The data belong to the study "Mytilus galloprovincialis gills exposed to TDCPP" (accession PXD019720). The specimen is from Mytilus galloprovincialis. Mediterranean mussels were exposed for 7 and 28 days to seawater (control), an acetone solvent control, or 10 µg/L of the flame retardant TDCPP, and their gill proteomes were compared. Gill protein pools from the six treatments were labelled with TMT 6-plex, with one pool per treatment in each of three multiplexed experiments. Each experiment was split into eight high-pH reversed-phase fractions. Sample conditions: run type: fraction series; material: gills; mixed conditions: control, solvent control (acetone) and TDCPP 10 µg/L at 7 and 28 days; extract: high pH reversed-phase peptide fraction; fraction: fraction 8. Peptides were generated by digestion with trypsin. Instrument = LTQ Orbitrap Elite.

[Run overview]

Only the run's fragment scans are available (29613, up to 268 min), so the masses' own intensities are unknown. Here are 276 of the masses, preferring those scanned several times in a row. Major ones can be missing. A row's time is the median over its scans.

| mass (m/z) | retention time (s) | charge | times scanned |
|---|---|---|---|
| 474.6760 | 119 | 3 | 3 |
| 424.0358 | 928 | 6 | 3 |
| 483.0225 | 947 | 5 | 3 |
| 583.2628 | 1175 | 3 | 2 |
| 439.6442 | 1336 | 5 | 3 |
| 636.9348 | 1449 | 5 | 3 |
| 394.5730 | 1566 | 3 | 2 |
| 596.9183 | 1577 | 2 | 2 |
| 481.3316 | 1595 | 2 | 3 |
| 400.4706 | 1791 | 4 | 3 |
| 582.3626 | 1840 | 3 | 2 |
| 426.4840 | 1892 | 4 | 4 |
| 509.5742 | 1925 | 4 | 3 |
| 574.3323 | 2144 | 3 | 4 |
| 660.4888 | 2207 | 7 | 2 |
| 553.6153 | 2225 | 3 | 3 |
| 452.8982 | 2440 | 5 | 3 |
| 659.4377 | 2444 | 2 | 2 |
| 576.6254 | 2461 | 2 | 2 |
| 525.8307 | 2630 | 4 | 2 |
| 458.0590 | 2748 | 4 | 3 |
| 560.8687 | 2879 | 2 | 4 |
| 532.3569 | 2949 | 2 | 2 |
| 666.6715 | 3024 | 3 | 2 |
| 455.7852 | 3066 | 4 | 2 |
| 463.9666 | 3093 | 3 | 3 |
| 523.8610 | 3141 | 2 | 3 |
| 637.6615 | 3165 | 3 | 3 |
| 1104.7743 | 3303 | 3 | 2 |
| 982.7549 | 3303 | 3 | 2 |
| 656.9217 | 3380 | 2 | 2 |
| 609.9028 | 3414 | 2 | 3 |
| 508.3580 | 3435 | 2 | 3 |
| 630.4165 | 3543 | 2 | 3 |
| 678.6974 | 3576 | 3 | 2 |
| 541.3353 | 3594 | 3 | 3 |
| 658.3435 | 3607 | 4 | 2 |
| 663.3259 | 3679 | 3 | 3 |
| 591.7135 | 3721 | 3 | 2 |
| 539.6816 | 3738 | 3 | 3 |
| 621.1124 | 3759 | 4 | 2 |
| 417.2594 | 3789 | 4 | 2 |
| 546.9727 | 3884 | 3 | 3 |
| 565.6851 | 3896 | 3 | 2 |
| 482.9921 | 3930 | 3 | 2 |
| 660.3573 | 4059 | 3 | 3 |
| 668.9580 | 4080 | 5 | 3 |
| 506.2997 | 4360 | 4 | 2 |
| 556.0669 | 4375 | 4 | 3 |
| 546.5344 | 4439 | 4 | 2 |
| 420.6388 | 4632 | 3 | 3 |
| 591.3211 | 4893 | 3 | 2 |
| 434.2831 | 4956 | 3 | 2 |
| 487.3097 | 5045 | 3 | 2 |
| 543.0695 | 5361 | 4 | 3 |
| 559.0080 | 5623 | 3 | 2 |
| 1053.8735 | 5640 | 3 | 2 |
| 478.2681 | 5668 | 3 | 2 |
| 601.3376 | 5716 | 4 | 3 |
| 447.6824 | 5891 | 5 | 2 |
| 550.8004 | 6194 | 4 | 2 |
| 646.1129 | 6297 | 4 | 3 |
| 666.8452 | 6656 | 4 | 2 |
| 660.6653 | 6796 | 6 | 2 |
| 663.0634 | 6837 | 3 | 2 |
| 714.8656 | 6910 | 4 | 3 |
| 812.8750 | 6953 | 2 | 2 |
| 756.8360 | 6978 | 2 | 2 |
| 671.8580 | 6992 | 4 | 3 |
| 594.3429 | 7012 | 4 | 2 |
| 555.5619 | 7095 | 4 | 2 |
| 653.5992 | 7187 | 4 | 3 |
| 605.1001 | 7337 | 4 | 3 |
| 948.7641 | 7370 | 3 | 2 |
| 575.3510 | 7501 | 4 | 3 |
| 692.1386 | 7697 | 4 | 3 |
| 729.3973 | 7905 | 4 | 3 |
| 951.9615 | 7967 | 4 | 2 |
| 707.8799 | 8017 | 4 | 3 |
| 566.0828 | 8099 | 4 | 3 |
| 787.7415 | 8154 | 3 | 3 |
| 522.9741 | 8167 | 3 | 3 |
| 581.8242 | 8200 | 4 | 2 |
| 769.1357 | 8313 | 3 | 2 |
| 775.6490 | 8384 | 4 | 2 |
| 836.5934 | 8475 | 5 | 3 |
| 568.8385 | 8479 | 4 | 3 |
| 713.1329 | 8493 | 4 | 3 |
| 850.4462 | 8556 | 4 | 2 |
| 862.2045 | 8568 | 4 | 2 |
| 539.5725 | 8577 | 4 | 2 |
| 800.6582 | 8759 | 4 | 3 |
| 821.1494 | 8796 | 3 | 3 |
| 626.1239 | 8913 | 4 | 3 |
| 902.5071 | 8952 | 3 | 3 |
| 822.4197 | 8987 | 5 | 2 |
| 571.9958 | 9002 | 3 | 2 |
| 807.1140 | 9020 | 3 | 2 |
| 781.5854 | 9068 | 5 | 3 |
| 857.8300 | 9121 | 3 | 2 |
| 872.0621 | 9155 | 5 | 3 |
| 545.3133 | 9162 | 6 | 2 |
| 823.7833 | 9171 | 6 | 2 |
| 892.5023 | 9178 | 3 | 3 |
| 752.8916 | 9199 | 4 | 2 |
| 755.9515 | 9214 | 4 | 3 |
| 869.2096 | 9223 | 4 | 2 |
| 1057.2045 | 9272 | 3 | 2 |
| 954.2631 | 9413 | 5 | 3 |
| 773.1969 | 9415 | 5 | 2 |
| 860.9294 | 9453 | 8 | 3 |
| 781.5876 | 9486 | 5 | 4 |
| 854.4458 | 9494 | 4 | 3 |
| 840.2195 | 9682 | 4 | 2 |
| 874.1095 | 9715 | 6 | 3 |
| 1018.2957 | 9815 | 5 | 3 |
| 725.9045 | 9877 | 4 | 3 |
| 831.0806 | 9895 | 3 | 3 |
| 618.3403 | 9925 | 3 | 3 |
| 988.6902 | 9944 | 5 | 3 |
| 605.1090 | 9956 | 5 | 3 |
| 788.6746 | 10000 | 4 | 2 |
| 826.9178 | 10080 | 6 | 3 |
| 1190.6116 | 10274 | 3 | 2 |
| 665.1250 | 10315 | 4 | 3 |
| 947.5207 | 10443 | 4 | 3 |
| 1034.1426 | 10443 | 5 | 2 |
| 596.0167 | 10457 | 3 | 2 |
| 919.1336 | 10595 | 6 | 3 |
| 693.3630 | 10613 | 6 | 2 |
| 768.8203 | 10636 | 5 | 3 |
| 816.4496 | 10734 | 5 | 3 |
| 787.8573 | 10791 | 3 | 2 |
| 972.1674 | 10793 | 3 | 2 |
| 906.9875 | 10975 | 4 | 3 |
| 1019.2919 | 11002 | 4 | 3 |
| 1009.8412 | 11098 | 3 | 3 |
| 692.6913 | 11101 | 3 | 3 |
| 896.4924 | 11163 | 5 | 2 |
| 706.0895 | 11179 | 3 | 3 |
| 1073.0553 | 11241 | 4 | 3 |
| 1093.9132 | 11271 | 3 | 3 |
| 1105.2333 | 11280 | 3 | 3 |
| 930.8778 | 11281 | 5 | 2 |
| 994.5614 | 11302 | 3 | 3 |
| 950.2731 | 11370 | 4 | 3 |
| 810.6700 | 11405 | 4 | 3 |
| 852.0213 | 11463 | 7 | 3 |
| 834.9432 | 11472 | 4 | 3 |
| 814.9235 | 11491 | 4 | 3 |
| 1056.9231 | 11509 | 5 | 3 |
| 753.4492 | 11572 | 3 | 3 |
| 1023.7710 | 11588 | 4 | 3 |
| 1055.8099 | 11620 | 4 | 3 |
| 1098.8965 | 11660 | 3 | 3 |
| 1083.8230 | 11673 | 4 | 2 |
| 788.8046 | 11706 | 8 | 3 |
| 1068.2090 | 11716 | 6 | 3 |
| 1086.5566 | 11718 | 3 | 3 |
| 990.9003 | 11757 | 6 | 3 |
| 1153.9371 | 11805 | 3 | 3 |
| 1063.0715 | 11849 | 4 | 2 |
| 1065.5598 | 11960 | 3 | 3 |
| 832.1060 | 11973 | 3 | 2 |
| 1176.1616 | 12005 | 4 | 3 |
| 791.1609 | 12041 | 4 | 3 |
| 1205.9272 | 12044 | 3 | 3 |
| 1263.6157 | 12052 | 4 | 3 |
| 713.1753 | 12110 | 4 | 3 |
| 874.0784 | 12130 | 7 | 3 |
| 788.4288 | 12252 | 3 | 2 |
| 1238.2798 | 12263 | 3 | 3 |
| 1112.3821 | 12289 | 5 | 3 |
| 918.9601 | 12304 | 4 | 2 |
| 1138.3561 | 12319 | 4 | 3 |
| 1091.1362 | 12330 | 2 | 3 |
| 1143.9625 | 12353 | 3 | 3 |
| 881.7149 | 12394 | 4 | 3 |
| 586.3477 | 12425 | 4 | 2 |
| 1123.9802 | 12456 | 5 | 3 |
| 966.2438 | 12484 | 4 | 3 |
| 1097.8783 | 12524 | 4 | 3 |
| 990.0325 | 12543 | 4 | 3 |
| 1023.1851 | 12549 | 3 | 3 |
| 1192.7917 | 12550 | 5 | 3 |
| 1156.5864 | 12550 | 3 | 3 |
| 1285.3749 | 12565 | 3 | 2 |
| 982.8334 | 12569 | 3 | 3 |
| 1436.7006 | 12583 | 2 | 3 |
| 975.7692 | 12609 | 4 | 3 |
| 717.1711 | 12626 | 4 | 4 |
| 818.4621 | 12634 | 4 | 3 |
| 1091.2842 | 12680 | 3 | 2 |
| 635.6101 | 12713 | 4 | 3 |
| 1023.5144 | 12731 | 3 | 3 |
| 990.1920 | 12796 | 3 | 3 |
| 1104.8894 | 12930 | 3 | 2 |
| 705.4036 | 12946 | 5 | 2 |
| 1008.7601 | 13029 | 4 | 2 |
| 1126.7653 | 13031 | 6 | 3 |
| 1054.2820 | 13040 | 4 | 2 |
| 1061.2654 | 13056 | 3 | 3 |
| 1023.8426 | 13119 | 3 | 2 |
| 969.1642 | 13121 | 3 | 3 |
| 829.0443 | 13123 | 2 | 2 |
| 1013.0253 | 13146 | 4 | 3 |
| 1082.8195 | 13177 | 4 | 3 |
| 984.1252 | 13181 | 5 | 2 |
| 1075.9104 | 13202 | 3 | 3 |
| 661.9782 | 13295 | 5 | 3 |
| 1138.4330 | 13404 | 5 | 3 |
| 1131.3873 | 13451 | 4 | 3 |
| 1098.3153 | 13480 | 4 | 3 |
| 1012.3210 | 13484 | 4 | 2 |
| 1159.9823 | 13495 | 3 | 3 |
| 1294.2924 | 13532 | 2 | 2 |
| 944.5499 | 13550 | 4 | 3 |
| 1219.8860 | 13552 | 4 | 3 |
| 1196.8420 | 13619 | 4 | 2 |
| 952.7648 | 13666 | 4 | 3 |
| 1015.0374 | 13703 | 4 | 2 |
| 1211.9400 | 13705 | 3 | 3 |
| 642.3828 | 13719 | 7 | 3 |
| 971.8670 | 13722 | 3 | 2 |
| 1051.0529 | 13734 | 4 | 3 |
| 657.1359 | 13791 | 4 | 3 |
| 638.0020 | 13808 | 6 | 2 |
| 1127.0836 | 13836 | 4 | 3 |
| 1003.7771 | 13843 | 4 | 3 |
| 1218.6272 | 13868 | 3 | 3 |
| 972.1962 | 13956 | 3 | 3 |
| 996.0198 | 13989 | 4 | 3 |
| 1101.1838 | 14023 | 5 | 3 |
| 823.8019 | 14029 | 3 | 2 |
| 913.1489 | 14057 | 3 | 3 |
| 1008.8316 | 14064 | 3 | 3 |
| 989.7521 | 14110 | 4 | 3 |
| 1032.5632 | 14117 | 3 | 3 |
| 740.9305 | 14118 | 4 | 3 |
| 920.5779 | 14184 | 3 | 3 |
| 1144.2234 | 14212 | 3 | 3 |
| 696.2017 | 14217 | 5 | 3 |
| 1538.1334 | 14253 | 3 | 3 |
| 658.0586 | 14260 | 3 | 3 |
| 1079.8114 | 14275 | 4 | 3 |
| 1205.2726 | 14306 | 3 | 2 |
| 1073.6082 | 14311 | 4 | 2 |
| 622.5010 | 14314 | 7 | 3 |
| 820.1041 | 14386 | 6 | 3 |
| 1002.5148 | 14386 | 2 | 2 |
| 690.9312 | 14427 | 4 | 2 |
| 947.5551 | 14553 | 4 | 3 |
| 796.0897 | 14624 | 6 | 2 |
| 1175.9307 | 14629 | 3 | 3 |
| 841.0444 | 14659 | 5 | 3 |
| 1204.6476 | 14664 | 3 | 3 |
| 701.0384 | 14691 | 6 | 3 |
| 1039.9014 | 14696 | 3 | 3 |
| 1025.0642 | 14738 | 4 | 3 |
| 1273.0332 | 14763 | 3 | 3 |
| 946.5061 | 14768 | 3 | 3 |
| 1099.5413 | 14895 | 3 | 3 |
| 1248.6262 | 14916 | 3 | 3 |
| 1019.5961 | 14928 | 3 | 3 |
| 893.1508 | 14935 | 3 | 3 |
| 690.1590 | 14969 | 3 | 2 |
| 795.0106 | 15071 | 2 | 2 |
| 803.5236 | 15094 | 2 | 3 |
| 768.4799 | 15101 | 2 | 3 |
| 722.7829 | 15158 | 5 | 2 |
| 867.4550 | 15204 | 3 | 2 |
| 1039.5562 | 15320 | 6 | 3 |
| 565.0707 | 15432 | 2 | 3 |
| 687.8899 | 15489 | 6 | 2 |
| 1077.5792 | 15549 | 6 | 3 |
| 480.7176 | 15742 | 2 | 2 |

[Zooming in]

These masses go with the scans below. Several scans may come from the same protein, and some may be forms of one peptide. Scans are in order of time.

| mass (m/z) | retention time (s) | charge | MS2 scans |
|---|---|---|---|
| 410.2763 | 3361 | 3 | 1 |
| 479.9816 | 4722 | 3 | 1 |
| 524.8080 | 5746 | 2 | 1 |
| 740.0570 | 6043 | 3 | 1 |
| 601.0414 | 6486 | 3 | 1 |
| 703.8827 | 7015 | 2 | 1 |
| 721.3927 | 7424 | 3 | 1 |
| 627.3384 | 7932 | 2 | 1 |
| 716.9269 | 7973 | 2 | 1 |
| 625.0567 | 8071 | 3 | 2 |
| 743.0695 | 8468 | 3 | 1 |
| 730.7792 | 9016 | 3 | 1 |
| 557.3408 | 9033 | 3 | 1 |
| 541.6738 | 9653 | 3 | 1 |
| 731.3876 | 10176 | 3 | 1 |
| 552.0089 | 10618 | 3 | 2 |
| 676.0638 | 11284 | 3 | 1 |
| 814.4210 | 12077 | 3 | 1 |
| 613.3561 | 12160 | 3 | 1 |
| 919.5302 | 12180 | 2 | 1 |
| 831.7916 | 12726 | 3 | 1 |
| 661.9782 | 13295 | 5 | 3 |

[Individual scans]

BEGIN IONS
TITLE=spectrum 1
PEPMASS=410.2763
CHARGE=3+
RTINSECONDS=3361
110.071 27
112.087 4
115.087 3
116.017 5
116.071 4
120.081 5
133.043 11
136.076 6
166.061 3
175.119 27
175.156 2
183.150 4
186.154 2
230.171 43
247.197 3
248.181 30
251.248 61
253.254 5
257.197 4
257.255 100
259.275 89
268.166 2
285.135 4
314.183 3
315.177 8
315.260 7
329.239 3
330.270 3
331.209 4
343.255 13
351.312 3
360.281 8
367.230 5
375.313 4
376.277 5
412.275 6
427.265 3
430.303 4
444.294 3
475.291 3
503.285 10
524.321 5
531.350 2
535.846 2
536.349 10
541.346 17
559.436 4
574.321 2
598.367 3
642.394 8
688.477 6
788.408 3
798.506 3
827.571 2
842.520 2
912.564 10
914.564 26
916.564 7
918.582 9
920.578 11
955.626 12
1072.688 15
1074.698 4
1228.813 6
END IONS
Peak annotations:
175.119: y1
331.209: y3
444.294: y4
541.346: y5
642.394: y6
688.477: b2
955.626: b5
314.183: y3-NH3
427.265: y4-NH3
524.321: y5-NH3
559.436: a1
1228.813: parent
112.087: Imm-R-NH3
230.171: tag ion
Top candidate: [TMT6plex]-K[TMT6plex]TPLGVR, highly likely
Source protein: Catalase (MGAL_10B010952, A0A8B6BJ32)

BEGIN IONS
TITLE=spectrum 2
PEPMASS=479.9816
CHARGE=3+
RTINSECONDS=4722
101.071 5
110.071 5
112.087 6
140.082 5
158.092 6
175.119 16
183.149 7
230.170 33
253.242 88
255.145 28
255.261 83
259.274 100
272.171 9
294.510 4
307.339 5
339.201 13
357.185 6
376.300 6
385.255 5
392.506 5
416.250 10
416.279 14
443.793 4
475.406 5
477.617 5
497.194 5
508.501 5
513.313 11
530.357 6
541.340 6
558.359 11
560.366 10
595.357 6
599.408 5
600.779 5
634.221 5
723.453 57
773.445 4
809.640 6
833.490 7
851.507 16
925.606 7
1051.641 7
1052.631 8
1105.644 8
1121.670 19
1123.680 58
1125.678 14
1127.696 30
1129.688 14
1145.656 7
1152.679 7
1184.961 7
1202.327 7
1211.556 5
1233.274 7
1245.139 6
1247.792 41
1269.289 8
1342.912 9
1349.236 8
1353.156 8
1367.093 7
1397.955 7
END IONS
Peak annotations:
175.119: y1
272.171: y2
385.255: y3
513.313: y4
723.453: y6
851.507: y7
158.092: y1-NH3
255.145: y2-NH3
101.071: Imm-Q
112.087: Imm-R-NH3
230.170: tag ion
Top candidate: [TMT6plex]-K[TMT6plex]QPIQLPR, almost certain
Source protein: Drebrin-like protein (MGAL_10B017490, A0A8B6H197)

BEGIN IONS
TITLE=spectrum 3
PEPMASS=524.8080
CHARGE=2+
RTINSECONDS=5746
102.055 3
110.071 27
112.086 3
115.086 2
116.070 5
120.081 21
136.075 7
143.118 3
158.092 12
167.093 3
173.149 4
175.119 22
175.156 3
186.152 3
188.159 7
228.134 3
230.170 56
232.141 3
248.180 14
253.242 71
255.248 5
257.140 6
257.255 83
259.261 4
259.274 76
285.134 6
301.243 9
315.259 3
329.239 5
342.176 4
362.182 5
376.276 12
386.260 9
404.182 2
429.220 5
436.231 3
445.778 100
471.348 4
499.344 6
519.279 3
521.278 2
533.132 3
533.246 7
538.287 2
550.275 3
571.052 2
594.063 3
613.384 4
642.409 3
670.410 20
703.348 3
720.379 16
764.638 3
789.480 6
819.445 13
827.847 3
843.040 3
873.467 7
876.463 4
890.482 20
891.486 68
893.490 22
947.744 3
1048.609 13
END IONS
Peak annotations:
175.119: y1
232.141: y2
436.231: y4
550.275: y5
720.379: y7
329.239: b1
386.260: b2
499.344: b3
613.384: b4
670.410: b5
158.092: y1-NH3
362.182: y3-NH3
533.246: y5-NH3
703.348: y7-NH3
301.243: a1
471.348: a3
642.409: a5
1048.609: parent
112.086: Imm-R-NH3
120.081: Imm-F
230.170: tag ion
Top candidate: [TMT6plex]-VGINGFGR, almost certain
Source protein: Glyceraldehyde-3-phosphate dehydrogenase (MGAL_10B004219, A0A8B6DZ81)

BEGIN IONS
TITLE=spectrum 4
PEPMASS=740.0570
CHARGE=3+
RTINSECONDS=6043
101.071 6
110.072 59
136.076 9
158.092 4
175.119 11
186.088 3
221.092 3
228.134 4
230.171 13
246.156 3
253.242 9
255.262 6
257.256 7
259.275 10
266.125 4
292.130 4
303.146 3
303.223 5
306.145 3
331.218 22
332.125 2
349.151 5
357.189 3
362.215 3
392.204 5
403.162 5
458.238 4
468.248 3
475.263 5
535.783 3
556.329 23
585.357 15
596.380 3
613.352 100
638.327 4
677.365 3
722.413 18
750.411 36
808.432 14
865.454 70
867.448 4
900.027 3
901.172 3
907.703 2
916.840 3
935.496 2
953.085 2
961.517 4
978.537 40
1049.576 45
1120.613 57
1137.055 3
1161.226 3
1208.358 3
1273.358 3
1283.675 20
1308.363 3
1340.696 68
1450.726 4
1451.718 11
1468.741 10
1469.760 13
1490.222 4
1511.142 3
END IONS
Peak annotations:
175.119: y1
246.156: y2
475.263: y4
638.327: y5
808.432: y7
865.454: y8
978.537: y9
1049.576: y10
1120.613: y11
1283.675: y12
1340.696: y13
331.218: b1
556.329: b4
613.352: b5
750.411: b6
935.496: b8
468.248: b8²⁺
677.365: b12²⁺
158.092: y1-NH3
357.189: y3-NH3
458.238: y4-NH3
961.517: y9-NH3
1451.718: y14-NH3
1450.726: b14-NH3
303.223: a1
585.357: a5
722.413: a6
186.088: internal-QG
221.092: internal-GY
228.134: internal-LGG
266.125: internal-HQ
292.130: internal-GYA
306.145: internal-YAA
349.151: internal-QGY
101.071: Imm-Q
110.072: Imm-H
136.076: Imm-Y
230.171: tag ion
Top candidate: [TMT6plex]-TPAGGHQGYAALGGLYTQAR, almost certain
Source protein: DUF4476 domain-containing protein (MGAL_10B066560, A0A8B6H7A5)

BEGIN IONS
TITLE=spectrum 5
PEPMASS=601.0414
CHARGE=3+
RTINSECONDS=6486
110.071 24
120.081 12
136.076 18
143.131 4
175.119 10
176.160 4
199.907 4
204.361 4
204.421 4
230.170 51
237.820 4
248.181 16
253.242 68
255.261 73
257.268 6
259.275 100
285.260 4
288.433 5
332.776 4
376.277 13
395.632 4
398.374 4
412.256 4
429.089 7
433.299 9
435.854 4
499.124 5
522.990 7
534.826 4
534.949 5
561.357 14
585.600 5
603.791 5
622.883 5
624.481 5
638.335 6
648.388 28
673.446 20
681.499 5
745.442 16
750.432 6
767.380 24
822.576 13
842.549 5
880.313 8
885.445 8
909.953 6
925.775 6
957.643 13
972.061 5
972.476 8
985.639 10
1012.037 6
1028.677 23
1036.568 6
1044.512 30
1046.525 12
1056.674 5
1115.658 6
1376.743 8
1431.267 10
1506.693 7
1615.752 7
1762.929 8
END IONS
Peak annotations:
376.277: y1
433.299: y2
561.357: y4
648.388: y5
745.442: y6
822.576: b5
985.639: b6
1056.674: b7
957.643: a6
1028.677: a7
136.076: Imm-Y
230.170: tag ion
Top candidate: [TMT6plex]-RPLILYAPSGAGK[TMT6plex], almost certain
Source protein: AAA+ ATPase domain-containing protein (MGAL_10B046952, A0A8B6BS76)

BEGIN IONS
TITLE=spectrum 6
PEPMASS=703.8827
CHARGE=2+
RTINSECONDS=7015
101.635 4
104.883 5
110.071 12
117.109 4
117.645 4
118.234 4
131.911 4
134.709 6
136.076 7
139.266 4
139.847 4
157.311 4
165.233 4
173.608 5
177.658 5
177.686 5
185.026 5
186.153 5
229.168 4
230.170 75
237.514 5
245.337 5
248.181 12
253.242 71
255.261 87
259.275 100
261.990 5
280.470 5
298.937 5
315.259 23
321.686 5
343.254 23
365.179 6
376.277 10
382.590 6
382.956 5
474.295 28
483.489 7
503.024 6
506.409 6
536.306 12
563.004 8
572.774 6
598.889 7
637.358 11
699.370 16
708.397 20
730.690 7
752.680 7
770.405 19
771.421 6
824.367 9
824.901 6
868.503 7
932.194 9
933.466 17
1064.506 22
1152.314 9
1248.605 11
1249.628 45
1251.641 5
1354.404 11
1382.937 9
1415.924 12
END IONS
Peak annotations:
376.277: y1
536.306: y2
699.370: y3
770.405: y4
933.466: y5
1064.506: y6
343.254: b1
474.295: b2
637.358: b3
708.397: b4
315.259: a1
136.076: Imm-Y
230.170: tag ion
Top candidate: [TMT6plex]-IMYAYC[Carbamidomethyl]K[TMT6plex], almost certain
Source protein: Drebrin-like protein (MGAL_10B017490, A0A8B6H197)

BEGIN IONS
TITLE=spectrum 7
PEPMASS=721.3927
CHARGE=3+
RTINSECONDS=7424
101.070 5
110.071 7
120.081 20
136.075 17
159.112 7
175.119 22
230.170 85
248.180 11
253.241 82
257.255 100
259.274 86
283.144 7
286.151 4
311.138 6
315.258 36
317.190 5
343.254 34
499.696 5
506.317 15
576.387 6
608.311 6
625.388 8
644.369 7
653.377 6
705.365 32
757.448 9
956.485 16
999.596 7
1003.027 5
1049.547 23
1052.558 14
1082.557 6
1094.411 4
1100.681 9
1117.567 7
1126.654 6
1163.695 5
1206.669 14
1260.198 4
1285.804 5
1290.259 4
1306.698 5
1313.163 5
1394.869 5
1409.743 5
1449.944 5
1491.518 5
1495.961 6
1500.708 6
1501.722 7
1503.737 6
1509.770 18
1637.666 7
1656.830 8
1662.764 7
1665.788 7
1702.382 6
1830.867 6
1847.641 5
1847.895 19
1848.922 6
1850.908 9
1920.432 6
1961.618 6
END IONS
Peak annotations:
175.119: y1
608.311: y5
705.365: y6
1206.669: y9
1509.770: y12
1656.830: y13
343.254: b1
506.317: b2
653.377: b3
956.485: b6
286.151: y2-NH3
1082.557: b8-H2O
315.258: a1
625.388: a3
101.070: Imm-Q
120.081: Imm-F
136.075: Imm-Y
230.170: tag ion
Top candidate: [TMT6plex]-LYFTSDGSK[TMT6plex]PSAFQR, almost certain
Source protein: Annexin (MGAL_10B048093, A0A8B6F861)

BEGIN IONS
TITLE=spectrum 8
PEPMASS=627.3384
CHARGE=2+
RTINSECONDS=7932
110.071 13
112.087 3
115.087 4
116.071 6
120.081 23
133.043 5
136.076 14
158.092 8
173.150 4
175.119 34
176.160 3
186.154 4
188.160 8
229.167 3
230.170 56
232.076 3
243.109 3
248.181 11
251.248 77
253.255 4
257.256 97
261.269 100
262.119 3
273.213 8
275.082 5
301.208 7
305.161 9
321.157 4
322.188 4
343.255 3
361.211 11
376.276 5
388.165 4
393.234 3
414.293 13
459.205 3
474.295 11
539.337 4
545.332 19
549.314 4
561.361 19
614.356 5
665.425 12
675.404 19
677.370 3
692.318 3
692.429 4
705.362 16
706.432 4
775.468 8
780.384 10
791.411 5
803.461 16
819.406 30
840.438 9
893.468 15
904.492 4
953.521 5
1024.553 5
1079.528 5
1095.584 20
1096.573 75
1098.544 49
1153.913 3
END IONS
Peak annotations:
175.119: y1
322.188: y2
549.314: y4
780.384: y6
893.468: y7
361.211: b1
474.295: b2
545.332: b3
705.362: b4
819.406: b5
158.092: y1-NH3
305.161: y2-NH3
692.318: y5-NH3
677.370: a4
791.411: a5
388.165: internal-C[Carbamidomethyl]NI
459.205: internal-IAC[Carbamidomethyl]N
112.087: Imm-R-NH3
120.081: Imm-F
133.043: Imm-C(cam)
230.170: tag ion
Top candidate: [TMT6plex]-MIAC[Carbamidomethyl]NIFR, almost certain
Source protein: Serine/threonine-protein phosphatase 2A regulatory subunit B (MGAL_10B047844, A0A8B6FBA1)

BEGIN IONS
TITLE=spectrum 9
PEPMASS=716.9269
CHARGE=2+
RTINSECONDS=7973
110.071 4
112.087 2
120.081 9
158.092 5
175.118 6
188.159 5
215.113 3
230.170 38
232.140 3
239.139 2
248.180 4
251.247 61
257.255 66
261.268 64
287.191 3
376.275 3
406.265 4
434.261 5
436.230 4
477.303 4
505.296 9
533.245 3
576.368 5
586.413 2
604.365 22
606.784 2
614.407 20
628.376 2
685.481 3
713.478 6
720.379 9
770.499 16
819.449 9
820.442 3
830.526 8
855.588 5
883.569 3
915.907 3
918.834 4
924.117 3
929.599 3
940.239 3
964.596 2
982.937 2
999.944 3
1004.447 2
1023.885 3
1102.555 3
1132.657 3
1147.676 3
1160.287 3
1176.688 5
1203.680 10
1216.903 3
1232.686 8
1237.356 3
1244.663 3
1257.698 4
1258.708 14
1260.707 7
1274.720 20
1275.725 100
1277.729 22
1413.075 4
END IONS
Compared with scan 3, this peptide measures about 384.24 Da heavier. The peaks in common include that scan's y1, y2, y4 and y7. Shifted by that mass: that scan's b1 to 713.478 (b4 here), b2 to 770.499 (b5 here), b3 to 883.569 (b6 here).
Peak annotations:
175.118: y1
232.140: y2
436.230: y4
720.379: y7
819.449: y8
1176.688: y9
614.407: b3
713.478: b4
770.499: b5
883.569: b6
158.092: y1-NH3
215.113: y2-NH3
533.245: y5-NH3
239.139: b2-H2O
586.413: a3
685.481: a4
855.588: a6
112.087: Imm-R-NH3
120.081: Imm-F
230.170: tag ion
Top candidate: [Acetyl]-TLK[TMT6plex]VGINGFGR, almost certain
Source protein: Glyceraldehyde-3-phosphate dehydrogenase (MGAL_10B004219, A0A8B6DZ81)
Looks chimeric with: [TMT6plex]-GFAVIINNK[TMT6plex] (2+), giving y1 376.275, b2 434.261, b3 505.296, b4 604.365, y5 830.526, y6 929.599

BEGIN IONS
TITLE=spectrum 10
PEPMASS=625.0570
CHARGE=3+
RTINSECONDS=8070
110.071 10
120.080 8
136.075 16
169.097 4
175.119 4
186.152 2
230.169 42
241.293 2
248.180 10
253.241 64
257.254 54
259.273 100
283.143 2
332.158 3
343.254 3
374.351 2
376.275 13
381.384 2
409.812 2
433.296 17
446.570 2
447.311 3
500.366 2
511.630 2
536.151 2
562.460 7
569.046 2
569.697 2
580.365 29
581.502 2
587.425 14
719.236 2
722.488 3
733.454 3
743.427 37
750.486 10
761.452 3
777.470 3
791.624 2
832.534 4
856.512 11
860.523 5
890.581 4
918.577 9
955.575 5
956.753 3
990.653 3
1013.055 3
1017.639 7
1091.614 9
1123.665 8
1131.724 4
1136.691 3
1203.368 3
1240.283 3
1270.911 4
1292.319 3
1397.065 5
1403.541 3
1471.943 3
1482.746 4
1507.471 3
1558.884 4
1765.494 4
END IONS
Peak annotations:
376.275: y1
433.296: y2
580.365: y3
743.427: y4
856.512: y5
955.575: y6
1123.665: y8
587.425: b1
750.486: b2
918.577: b4
1017.639: b5
733.454: b2-NH3
722.488: a2
890.581: a4
332.158: internal-YPA
120.080: Imm-F
136.075: Imm-Y
230.169: tag ion
Top candidate: [TMT6plex]-K[TMT6plex]YPAVIYFGK[TMT6plex], almost certain
Source protein: FAD dependent oxidoreductase domain-containing protein (MGAL_10B088719, A0A8B6E619)

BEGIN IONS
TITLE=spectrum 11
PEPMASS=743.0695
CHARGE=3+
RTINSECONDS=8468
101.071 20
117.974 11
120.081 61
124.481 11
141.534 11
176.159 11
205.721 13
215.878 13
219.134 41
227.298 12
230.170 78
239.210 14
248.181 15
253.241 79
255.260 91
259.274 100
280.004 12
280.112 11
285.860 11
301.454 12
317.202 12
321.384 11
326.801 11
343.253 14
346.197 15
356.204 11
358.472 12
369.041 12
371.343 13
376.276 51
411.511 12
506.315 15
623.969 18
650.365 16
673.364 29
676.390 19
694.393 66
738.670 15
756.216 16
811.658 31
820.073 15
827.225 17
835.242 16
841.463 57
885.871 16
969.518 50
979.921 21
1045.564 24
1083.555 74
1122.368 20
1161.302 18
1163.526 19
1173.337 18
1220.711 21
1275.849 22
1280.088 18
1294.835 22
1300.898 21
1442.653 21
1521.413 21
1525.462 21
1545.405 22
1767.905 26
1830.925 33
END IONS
Peak annotations:
376.276: y1
673.364: y3
1045.564: y7
343.253: b1
506.315: b2
694.393: b4
841.463: b5
969.518: b6
1083.555: b7
676.390: b4-H2O
101.071: Imm-Q
120.081: Imm-F
230.170: tag ion
Top candidate: [TMT6plex]-LYTSFQNVVTTAC[Carbamidomethyl]HK[TMT6plex], almost certain
Source protein: DUF19 domain-containing protein (MGAL_10B060423, A0A8B6D6J8)

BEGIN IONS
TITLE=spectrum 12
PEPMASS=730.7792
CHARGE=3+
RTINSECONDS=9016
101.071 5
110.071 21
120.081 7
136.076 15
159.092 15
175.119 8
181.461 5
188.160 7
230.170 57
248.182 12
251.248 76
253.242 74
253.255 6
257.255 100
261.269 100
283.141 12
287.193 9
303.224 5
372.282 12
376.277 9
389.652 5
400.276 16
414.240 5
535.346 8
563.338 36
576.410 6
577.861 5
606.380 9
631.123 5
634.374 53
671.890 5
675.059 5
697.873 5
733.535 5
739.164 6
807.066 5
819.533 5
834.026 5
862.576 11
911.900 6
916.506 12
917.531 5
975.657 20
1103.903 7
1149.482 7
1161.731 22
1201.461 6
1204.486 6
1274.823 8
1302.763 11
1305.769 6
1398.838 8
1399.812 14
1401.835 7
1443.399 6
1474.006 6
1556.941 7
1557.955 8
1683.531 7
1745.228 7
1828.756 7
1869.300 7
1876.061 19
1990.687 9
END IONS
Peak annotations:
376.277: y1
733.535: y2
862.576: y3
975.657: y4
1161.731: y5
1274.823: y6
1556.941: y9
287.193: b1
400.276: b2
563.338: b3
634.374: b4
916.506: b7
372.282: a2
535.346: a3
606.380: a4
283.141: internal-PGQ
101.071: Imm-Q
136.076: Imm-Y
159.092: Imm-W
230.170: tag ion
1557.955: y9 iso1
Top candidate: [TMT6plex]-GLYAPGQLWLEK[TMT6plex]K[TMT6plex], almost certain
Source protein: Signal peptidase complex catalytic subunit SEC11 (MGAL_10B032605, A0A8B6BZM8)

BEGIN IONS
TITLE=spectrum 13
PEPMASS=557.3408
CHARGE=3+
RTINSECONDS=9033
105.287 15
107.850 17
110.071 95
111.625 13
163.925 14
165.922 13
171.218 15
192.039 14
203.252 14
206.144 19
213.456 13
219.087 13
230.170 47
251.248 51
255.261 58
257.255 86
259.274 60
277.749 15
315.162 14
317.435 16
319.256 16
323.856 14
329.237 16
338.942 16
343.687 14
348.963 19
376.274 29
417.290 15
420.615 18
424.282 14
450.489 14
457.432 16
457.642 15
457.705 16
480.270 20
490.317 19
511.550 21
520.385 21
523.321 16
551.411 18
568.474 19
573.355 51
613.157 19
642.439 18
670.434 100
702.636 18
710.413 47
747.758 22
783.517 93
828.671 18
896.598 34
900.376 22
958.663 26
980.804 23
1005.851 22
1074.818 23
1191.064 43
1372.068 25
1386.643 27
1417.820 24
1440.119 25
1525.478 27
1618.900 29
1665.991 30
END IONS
Peak annotations:
376.274: y1
490.317: y2
329.237: b1
670.434: b4
783.517: b5
896.598: b6
573.355: y3-CH4SO
710.413: y4-CH4SO
642.439: a4
110.071: Imm-H
230.170: tag ion
Top candidate: [TMT6plex]-VIDLLLHM[Oxidation]NK[TMT6plex], almost certain
Source protein: Glyceraldehyde-3-phosphate dehydrogenase (MGAL_10B004219, A0A8B6DZ81)

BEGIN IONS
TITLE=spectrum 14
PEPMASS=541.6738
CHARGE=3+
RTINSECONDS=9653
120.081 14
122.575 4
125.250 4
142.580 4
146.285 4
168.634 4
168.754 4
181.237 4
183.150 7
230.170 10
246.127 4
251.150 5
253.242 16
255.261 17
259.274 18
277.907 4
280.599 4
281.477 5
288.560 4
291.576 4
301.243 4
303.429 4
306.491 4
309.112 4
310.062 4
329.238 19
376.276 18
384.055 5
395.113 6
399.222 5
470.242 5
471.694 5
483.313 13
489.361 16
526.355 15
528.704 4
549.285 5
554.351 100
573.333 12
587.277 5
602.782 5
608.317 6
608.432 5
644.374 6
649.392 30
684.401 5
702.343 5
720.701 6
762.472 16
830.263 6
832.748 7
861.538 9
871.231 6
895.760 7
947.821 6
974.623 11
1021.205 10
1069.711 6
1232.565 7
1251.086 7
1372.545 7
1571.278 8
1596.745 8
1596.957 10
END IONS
Peak annotations:
376.276: y1
489.361: y2
649.392: y3
762.472: y4
329.238: b1
483.313: b3
554.351: b4
861.538: b7
974.623: b8
301.243: a1
526.355: a4
230.170: tag ion
Top candidate: [TMT6plex]-VPGAPPILC[Carbamidomethyl]LK[TMT6plex], almost certain
Source protein: Selenoprotein F/M domain-containing protein (MGAL_10B046878, A0A8B6G4G0)

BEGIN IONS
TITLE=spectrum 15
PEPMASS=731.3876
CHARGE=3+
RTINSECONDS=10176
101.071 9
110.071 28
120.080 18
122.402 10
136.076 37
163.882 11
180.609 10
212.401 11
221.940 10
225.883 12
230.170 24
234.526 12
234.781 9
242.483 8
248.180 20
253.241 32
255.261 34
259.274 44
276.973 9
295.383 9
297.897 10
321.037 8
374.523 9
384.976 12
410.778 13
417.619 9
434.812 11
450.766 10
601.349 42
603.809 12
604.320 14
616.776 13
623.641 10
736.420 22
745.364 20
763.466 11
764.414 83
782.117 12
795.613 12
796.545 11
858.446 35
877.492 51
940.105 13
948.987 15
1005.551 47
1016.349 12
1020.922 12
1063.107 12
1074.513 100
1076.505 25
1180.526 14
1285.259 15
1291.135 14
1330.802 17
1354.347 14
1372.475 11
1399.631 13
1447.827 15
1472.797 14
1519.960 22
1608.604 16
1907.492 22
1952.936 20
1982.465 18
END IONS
Peak annotations:
604.320: y5
1074.513: y9
601.349: b4
764.414: b5
877.492: b6
1005.551: b7
736.420: a5
101.071: Imm-Q
120.080: Imm-F
136.076: Imm-Y
230.170: tag ion
Top candidate: [TMT6plex]-LGSNYLQIPVNC[Carbamidomethyl]PFNAR, highly likely
Source protein: Catalase (MGAL_10B010952, A0A8B6BJ32)

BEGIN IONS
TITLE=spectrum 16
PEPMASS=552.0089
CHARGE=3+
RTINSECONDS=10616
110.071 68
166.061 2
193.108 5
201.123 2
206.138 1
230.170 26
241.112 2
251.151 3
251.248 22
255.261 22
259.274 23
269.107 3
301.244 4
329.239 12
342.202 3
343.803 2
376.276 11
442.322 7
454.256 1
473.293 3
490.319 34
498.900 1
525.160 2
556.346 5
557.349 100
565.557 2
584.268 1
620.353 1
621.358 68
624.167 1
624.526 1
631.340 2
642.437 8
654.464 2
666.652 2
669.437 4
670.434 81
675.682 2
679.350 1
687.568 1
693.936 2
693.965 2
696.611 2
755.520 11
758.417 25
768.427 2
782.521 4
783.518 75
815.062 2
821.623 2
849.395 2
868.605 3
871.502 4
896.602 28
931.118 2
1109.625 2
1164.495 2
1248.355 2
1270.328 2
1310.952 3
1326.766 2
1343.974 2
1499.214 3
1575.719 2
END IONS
Against scan 13, this peptide measures about 16.00 Da lighter. The peaks in common include scan 13's b1, b4, b5, b6, y1 and y2.
Peak annotations:
376.276: y1
490.319: y2
621.358: y3
758.417: y4
871.502: y5
329.239: b1
442.322: b2
557.349: b3
670.434: b4
783.518: b5
896.602: b6
473.293: y2-NH3
301.244: a1
642.437: a4
755.520: a5
868.605: a6
241.112: internal-HM-CO
251.151: internal-LH
269.107: internal-HM
342.202: internal-IDL
110.071: Imm-H
230.170: tag ion
Top candidate: [TMT6plex]-VIDLLLHMNK[TMT6plex], almost certain
Source protein: Glyceraldehyde-3-phosphate dehydrogenase (MGAL_10B004219, A0A8B6DZ81)

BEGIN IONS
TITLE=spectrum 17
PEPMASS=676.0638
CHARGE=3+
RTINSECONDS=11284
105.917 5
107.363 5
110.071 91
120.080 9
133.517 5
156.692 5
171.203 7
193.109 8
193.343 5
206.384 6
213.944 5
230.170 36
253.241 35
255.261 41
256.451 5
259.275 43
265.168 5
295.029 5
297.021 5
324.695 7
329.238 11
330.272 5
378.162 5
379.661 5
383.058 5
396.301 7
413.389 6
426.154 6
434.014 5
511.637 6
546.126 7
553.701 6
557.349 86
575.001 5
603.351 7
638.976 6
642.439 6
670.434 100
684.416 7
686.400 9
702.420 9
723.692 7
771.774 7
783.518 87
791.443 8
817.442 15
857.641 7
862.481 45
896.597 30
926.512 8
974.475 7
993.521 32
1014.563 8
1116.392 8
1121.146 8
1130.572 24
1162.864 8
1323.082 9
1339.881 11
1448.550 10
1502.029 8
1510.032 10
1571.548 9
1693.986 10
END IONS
Compared with scan 16, this peptide measures about 372.16 Da heavier. Recurring here: that scan's b1, b3, b4, b5 and b6. Shifted by that mass: that scan's y2 to 862.481 (y6 here), y3 to 993.521 (y7 here), y4 to 1130.572 (y8 here).
Peak annotations:
862.481: y6
993.521: y7
1130.572: y8
329.238: b1
557.349: b3
670.434: b4
783.518: b5
896.597: b6
642.439: a4
603.351: internal-MNK[TMT6plex]
686.400: internal-NK[TMT6plex]VD
702.420: internal-MNK[TMT6plex]V
110.071: Imm-H
230.170: tag ion
Top candidate: [TMT6plex]-VIDLLLHMNK[TMT6plex]VDSA, almost certain
Source protein: Glyceraldehyde-3-phosphate dehydrogenase (MGAL_10B004219, A0A8B6DZ81)

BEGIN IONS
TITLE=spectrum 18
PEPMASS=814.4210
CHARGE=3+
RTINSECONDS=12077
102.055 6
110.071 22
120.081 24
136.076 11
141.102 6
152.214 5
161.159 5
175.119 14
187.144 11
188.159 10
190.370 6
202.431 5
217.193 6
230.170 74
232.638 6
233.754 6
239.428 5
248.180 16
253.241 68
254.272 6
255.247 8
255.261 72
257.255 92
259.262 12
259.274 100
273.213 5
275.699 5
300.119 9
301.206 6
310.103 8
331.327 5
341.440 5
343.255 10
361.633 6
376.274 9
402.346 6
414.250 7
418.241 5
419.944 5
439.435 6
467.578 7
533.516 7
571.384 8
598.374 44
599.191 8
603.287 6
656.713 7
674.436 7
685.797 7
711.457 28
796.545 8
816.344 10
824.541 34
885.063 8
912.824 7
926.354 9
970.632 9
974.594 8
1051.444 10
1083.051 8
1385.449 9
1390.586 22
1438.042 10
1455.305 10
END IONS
Peak annotations:
175.119: y1
816.344: y6
1390.586: y11
301.206: b1
598.374: b4
711.457: b5
824.541: b6
273.213: a1
796.545: a6
120.081: Imm-F
136.076: Imm-Y
230.170: tag ion
Top candidate: [TMT6plex]-APSILLLNPDQSFNC[Carbamidomethyl]FGYR, highly likely
Source protein: HSPA12A (HSPA12A, G9G140)

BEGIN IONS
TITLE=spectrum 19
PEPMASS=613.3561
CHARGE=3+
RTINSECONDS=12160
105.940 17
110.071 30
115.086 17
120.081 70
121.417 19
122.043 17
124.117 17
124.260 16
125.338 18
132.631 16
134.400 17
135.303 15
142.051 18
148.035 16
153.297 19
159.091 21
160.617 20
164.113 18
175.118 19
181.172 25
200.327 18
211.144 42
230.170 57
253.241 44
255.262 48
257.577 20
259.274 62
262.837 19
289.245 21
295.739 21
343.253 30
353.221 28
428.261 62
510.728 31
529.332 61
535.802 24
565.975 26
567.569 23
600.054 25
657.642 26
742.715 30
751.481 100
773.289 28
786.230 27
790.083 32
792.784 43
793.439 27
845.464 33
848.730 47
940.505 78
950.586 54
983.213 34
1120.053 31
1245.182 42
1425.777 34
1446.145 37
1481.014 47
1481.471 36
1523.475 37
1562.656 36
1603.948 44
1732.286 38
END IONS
Peak annotations:
175.118: y1
428.261: y4
751.481: y7
343.253: b1
529.332: b2
940.505: b6
120.081: Imm-F
159.091: Imm-W
230.170: tag ion
Top candidate: [TMT6plex]-IWPQGEFPLIPVGR, highly likely
Source protein: Catalase (MGAL_10B010952, A0A8B6BJ32)

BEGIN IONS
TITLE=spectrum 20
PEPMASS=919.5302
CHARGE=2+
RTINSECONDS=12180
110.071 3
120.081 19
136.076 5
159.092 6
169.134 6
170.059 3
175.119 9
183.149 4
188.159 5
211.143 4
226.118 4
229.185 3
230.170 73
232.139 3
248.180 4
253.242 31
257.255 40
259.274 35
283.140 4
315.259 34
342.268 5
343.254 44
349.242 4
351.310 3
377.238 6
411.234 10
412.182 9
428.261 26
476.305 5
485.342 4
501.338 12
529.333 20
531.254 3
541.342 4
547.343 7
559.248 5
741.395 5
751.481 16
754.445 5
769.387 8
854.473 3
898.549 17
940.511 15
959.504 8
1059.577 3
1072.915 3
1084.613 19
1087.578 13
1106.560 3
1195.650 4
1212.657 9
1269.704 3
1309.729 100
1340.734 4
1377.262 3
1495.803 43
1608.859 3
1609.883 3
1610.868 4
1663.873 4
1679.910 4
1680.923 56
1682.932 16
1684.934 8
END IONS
Same neutral mass as scan 19, in a different charge state and at about the same time. Recurring here: scan 19's b1, b2, b6, y1, y4 and y7.
Peak annotations:
175.119: y1
232.139: y2
428.261: y4
541.342: y5
751.481: y7
898.549: y8
1084.613: y10
1309.729: y12
1495.803: y13
343.254: b1
529.333: b2
754.445: b4
940.511: b6
1087.578: b7
411.234: y4-NH3
1195.650: y11-NH3
315.259: a1
501.338: a2
1059.577: a7
183.149: internal-PL-CO
211.143: internal-PL
226.118: internal-PQ
283.140: internal-PQG
412.182: internal-PQGE
559.248: internal-PQGEF
120.081: Imm-F
159.092: Imm-W
230.170: tag ion
Top candidate: [TMT6plex]-IWPQGEFPLIPVGR, almost certain
Source protein: Catalase (MGAL_10B010952, A0A8B6BJ32)

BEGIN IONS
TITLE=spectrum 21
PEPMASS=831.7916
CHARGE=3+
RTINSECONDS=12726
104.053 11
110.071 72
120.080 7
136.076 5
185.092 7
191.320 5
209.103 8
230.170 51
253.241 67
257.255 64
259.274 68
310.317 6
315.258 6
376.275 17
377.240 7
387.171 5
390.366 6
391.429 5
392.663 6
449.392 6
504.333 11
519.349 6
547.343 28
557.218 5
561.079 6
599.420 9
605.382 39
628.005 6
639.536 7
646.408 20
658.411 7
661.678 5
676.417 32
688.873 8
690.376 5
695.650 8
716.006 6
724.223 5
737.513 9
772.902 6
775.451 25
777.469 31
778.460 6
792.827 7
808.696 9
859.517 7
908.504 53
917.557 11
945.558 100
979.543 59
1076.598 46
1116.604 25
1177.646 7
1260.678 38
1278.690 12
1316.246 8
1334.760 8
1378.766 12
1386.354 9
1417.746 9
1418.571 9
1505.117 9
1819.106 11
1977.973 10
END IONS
Peak annotations:
376.275: y1
504.333: y2
605.382: y3
676.417: y4
777.469: y5
908.504: y6
979.543: y7
1116.604: y8
377.240: b1
547.343: b3
646.408: b4
775.451: b5
945.558: b7
1076.598: b8
1177.646: b9
1278.690: b10
658.411: y4-H2O
1260.678: b10-H2O
519.349: a3
209.103: internal-HA
104.053: Imm-M
110.071: Imm-H
120.080: Imm-F
230.170: tag ion
Top candidate: [TMT6plex]-FGIVEGLMTTVHAMTATQK[TMT6plex], almost certain
Source protein: Glyceraldehyde-3-phosphate dehydrogenase (MGAL_10B004219, A0A8B6DZ81)

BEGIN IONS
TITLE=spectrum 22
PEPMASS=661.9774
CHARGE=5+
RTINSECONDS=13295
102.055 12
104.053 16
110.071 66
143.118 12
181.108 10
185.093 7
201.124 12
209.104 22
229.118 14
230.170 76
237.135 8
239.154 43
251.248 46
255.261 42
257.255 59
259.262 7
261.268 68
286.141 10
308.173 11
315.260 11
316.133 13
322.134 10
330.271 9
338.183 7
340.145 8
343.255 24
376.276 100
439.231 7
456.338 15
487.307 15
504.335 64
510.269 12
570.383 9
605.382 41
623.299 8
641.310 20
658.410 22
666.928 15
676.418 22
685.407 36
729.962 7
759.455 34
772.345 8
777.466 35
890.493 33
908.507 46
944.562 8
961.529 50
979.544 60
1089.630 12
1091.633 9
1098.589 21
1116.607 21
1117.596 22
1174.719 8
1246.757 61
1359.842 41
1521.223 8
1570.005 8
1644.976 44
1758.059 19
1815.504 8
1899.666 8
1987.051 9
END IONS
Compared with scan 21, the neutral mass is about 812.50 Da heavier. The peaks in common include that scan's y1, y2, y3, y4, y5, y6, y7 and y8. Shifted by that mass: scan 21's b3 to 1359.842 (b8 here), b7 to 1758.059 (b12 here).
Peak annotations:
376.276: y1
504.335: y2
605.382: y3
676.418: y4
777.466: y5
908.507: y6
979.544: y7
1116.607: y8
343.255: b1
456.338: b2
570.383: b3
685.407: b4
1246.757: b7
1359.842: b8
729.962: b9²⁺
1644.976: b11
1758.059: b12
487.307: y2-NH3
658.410: y4-H2O
759.455: y5-H2O
890.493: y6-H2O
961.529: y7-H2O
1098.589: y8-H2O
315.260: a1
181.108: internal-HA-CO
201.124: internal-TV
209.104: internal-HA
229.118: internal-VE
237.135: internal-VH
286.141: internal-VEG
308.173: internal-VHA
338.183: internal-TVH
340.145: internal-HAM
439.231: internal-TTVH
102.055: Imm-E
104.053: Imm-M
110.071: Imm-H
230.170: tag ion
Top candidate: [TMT6plex]-IINDK[TMT6plex]FGIVEGLMTTVHAMTATQK[TMT6plex], almost certain
Source protein: Glyceraldehyde-3-phosphate dehydrogenase (MGAL_10B004219, A0A8B6DZ81)

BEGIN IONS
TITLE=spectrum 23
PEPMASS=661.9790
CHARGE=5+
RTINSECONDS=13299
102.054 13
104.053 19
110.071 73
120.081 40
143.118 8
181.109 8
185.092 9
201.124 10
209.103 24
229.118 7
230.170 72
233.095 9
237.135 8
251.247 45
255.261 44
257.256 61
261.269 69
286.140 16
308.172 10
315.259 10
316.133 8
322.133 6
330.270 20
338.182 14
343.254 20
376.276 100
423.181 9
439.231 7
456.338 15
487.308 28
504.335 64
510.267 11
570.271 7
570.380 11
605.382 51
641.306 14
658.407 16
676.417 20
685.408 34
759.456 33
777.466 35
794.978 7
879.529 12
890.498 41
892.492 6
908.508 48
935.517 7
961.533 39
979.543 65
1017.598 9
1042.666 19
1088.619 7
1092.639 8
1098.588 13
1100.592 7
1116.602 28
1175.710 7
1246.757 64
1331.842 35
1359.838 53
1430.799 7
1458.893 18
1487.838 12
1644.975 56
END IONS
The same precursor as scan 22 and at about the same time. The peaks in common include that scan's y1, y2, y3, y4, y5, y6, y7 and y8.
Peak annotations:
376.276: y1
504.335: y2
605.382: y3
676.417: y4
777.466: y5
908.508: y6
979.543: y7
1116.602: y8
343.254: b1
456.338: b2
570.380: b3
685.408: b4
1042.666: b5
1246.757: b7
1359.838: b8
1644.975: b11
879.529: b12²⁺
487.308: y2-NH3
658.407: y4-H2O
759.456: y5-H2O
890.498: y6-H2O
961.533: y7-H2O
1098.588: y8-H2O
315.259: a1
1331.842: a8
181.109: internal-HA-CO
201.124: internal-TV
209.103: internal-HA
229.118: internal-VE
233.095: internal-MT
237.135: internal-VH
286.140: internal-VEG
308.172: internal-VHA
338.182: internal-TVH
439.231: internal-TTVH
102.054: Imm-E
104.053: Imm-M
110.071: Imm-H
120.081: Imm-F
230.170: tag ion
Top candidate: [TMT6plex]-IINDK[TMT6plex]FGIVEGLMTTVHAMTATQK[TMT6plex], almost certain
Source protein: Glyceraldehyde-3-phosphate dehydrogenase (MGAL_10B004219, A0A8B6DZ81)

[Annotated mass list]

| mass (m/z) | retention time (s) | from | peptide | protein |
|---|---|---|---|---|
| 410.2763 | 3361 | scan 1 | [TMT6plex]-K[TMT6plex]TPLGVR | Catalase (A0A8B6BJ32) |
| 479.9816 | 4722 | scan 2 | [TMT6plex]-K[TMT6plex]QPIQLPR | Drebrin-like protein (A0A8B6H197) |
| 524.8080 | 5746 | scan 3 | [TMT6plex]-VGINGFGR | Glyceraldehyde-3-phosphate dehydrogenase (A0A8B6DZ81) |
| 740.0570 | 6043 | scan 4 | [TMT6plex]-TPAGGHQGYAALGGLYTQAR | DUF4476 domain-containing protein (A0A8B6H7A5) |
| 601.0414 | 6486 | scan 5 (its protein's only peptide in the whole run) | [TMT6plex]-RPLILYAPSGAGK[TMT6plex] | AAA+ ATPase domain-containing protein (A0A8B6BS76) (rests on one peptide) |
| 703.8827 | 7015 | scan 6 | [TMT6plex]-IMYAYC[Carbamidomethyl]K[TMT6plex] | Drebrin-like protein (A0A8B6H197) |
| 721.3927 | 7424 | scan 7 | [TMT6plex]-LYFTSDGSK[TMT6plex]PSAFQR | Annexin (A0A8B6F861) |
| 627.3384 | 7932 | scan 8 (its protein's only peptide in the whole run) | [TMT6plex]-MIAC[Carbamidomethyl]NIFR | Serine/threonine-protein phosphatase 2A regulatory subunit B (A0A8B6FBA1) (rests on one peptide) |
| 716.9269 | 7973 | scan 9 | [Acetyl]-TLK[TMT6plex]VGINGFGR | Glyceraldehyde-3-phosphate dehydrogenase (A0A8B6DZ81) |
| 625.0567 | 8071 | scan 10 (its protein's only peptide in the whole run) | [TMT6plex]-K[TMT6plex]YPAVIYFGK[TMT6plex] | FAD dependent oxidoreductase domain-containing protein (A0A8B6E619) (rests on one peptide) |
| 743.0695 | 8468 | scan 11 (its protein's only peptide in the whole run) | [TMT6plex]-LYTSFQNVVTTAC[Carbamidomethyl]HK[TMT6plex] | DUF19 domain-containing protein (A0A8B6D6J8) (rests on one peptide) |
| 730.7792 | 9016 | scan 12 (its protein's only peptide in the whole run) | [TMT6plex]-GLYAPGQLWLEK[TMT6plex]K[TMT6plex] | Signal peptidase complex catalytic subunit SEC11 (A0A8B6BZM8) (rests on one peptide) |
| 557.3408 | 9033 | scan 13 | [TMT6plex]-VIDLLLHM[Oxidation]NK[TMT6plex] | Glyceraldehyde-3-phosphate dehydrogenase (A0A8B6DZ81) |
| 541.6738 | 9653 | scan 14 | [TMT6plex]-VPGAPPILC[Carbamidomethyl]LK[TMT6plex] | Selenoprotein F/M domain-containing protein (A0A8B6G4G0) |
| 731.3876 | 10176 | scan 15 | [TMT6plex]-LGSNYLQIPVNC[Carbamidomethyl]PFNAR | Catalase (A0A8B6BJ32) |
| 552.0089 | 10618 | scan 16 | [TMT6plex]-VIDLLLHMNK[TMT6plex] | Glyceraldehyde-3-phosphate dehydrogenase (A0A8B6DZ81) |
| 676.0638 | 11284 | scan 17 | [TMT6plex]-VIDLLLHMNK[TMT6plex]VDSA | Glyceraldehyde-3-phosphate dehydrogenase (A0A8B6DZ81) |
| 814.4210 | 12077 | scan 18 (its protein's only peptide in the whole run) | [TMT6plex]-APSILLLNPDQSFNC[Carbamidomethyl]FGYR | HSPA12A (rests on one peptide) |
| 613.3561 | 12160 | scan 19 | [TMT6plex]-IWPQGEFPLIPVGR | Catalase (A0A8B6BJ32) |
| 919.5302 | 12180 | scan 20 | [TMT6plex]-IWPQGEFPLIPVGR | Catalase (A0A8B6BJ32) |
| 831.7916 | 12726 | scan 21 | [TMT6plex]-FGIVEGLMTTVHAMTATQK[TMT6plex] | Glyceraldehyde-3-phosphate dehydrogenase (A0A8B6DZ81) |
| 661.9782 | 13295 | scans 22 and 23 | [TMT6plex]-IINDK[TMT6plex]FGIVEGLMTTVHAMTATQK[TMT6plex] | Glyceraldehyde-3-phosphate dehydrogenase (A0A8B6DZ81) |

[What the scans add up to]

- Scans 1, 15, 19 and 20: 3 peptides of Catalase (MGAL_10B010952, A0A8B6BJ32). These scans cover residues 102-108, 298-311 and 362-378 of its 511 residues.
- Scans 2 and 6: 2 peptides of Drebrin-like protein (MGAL_10B017490, A0A8B6H197). These scans cover residues 62-68 and 334-341 of its 547 residues.
- Scans 3, 9, 13, 16, 17, 21, 22 and 23: 6 peptides of Glyceraldehyde-3-phosphate dehydrogenase (MGAL_10B004219, A0A8B6DZ81). These scans cover residues 2-12, 161-184 and 322-335 of its 335 residues.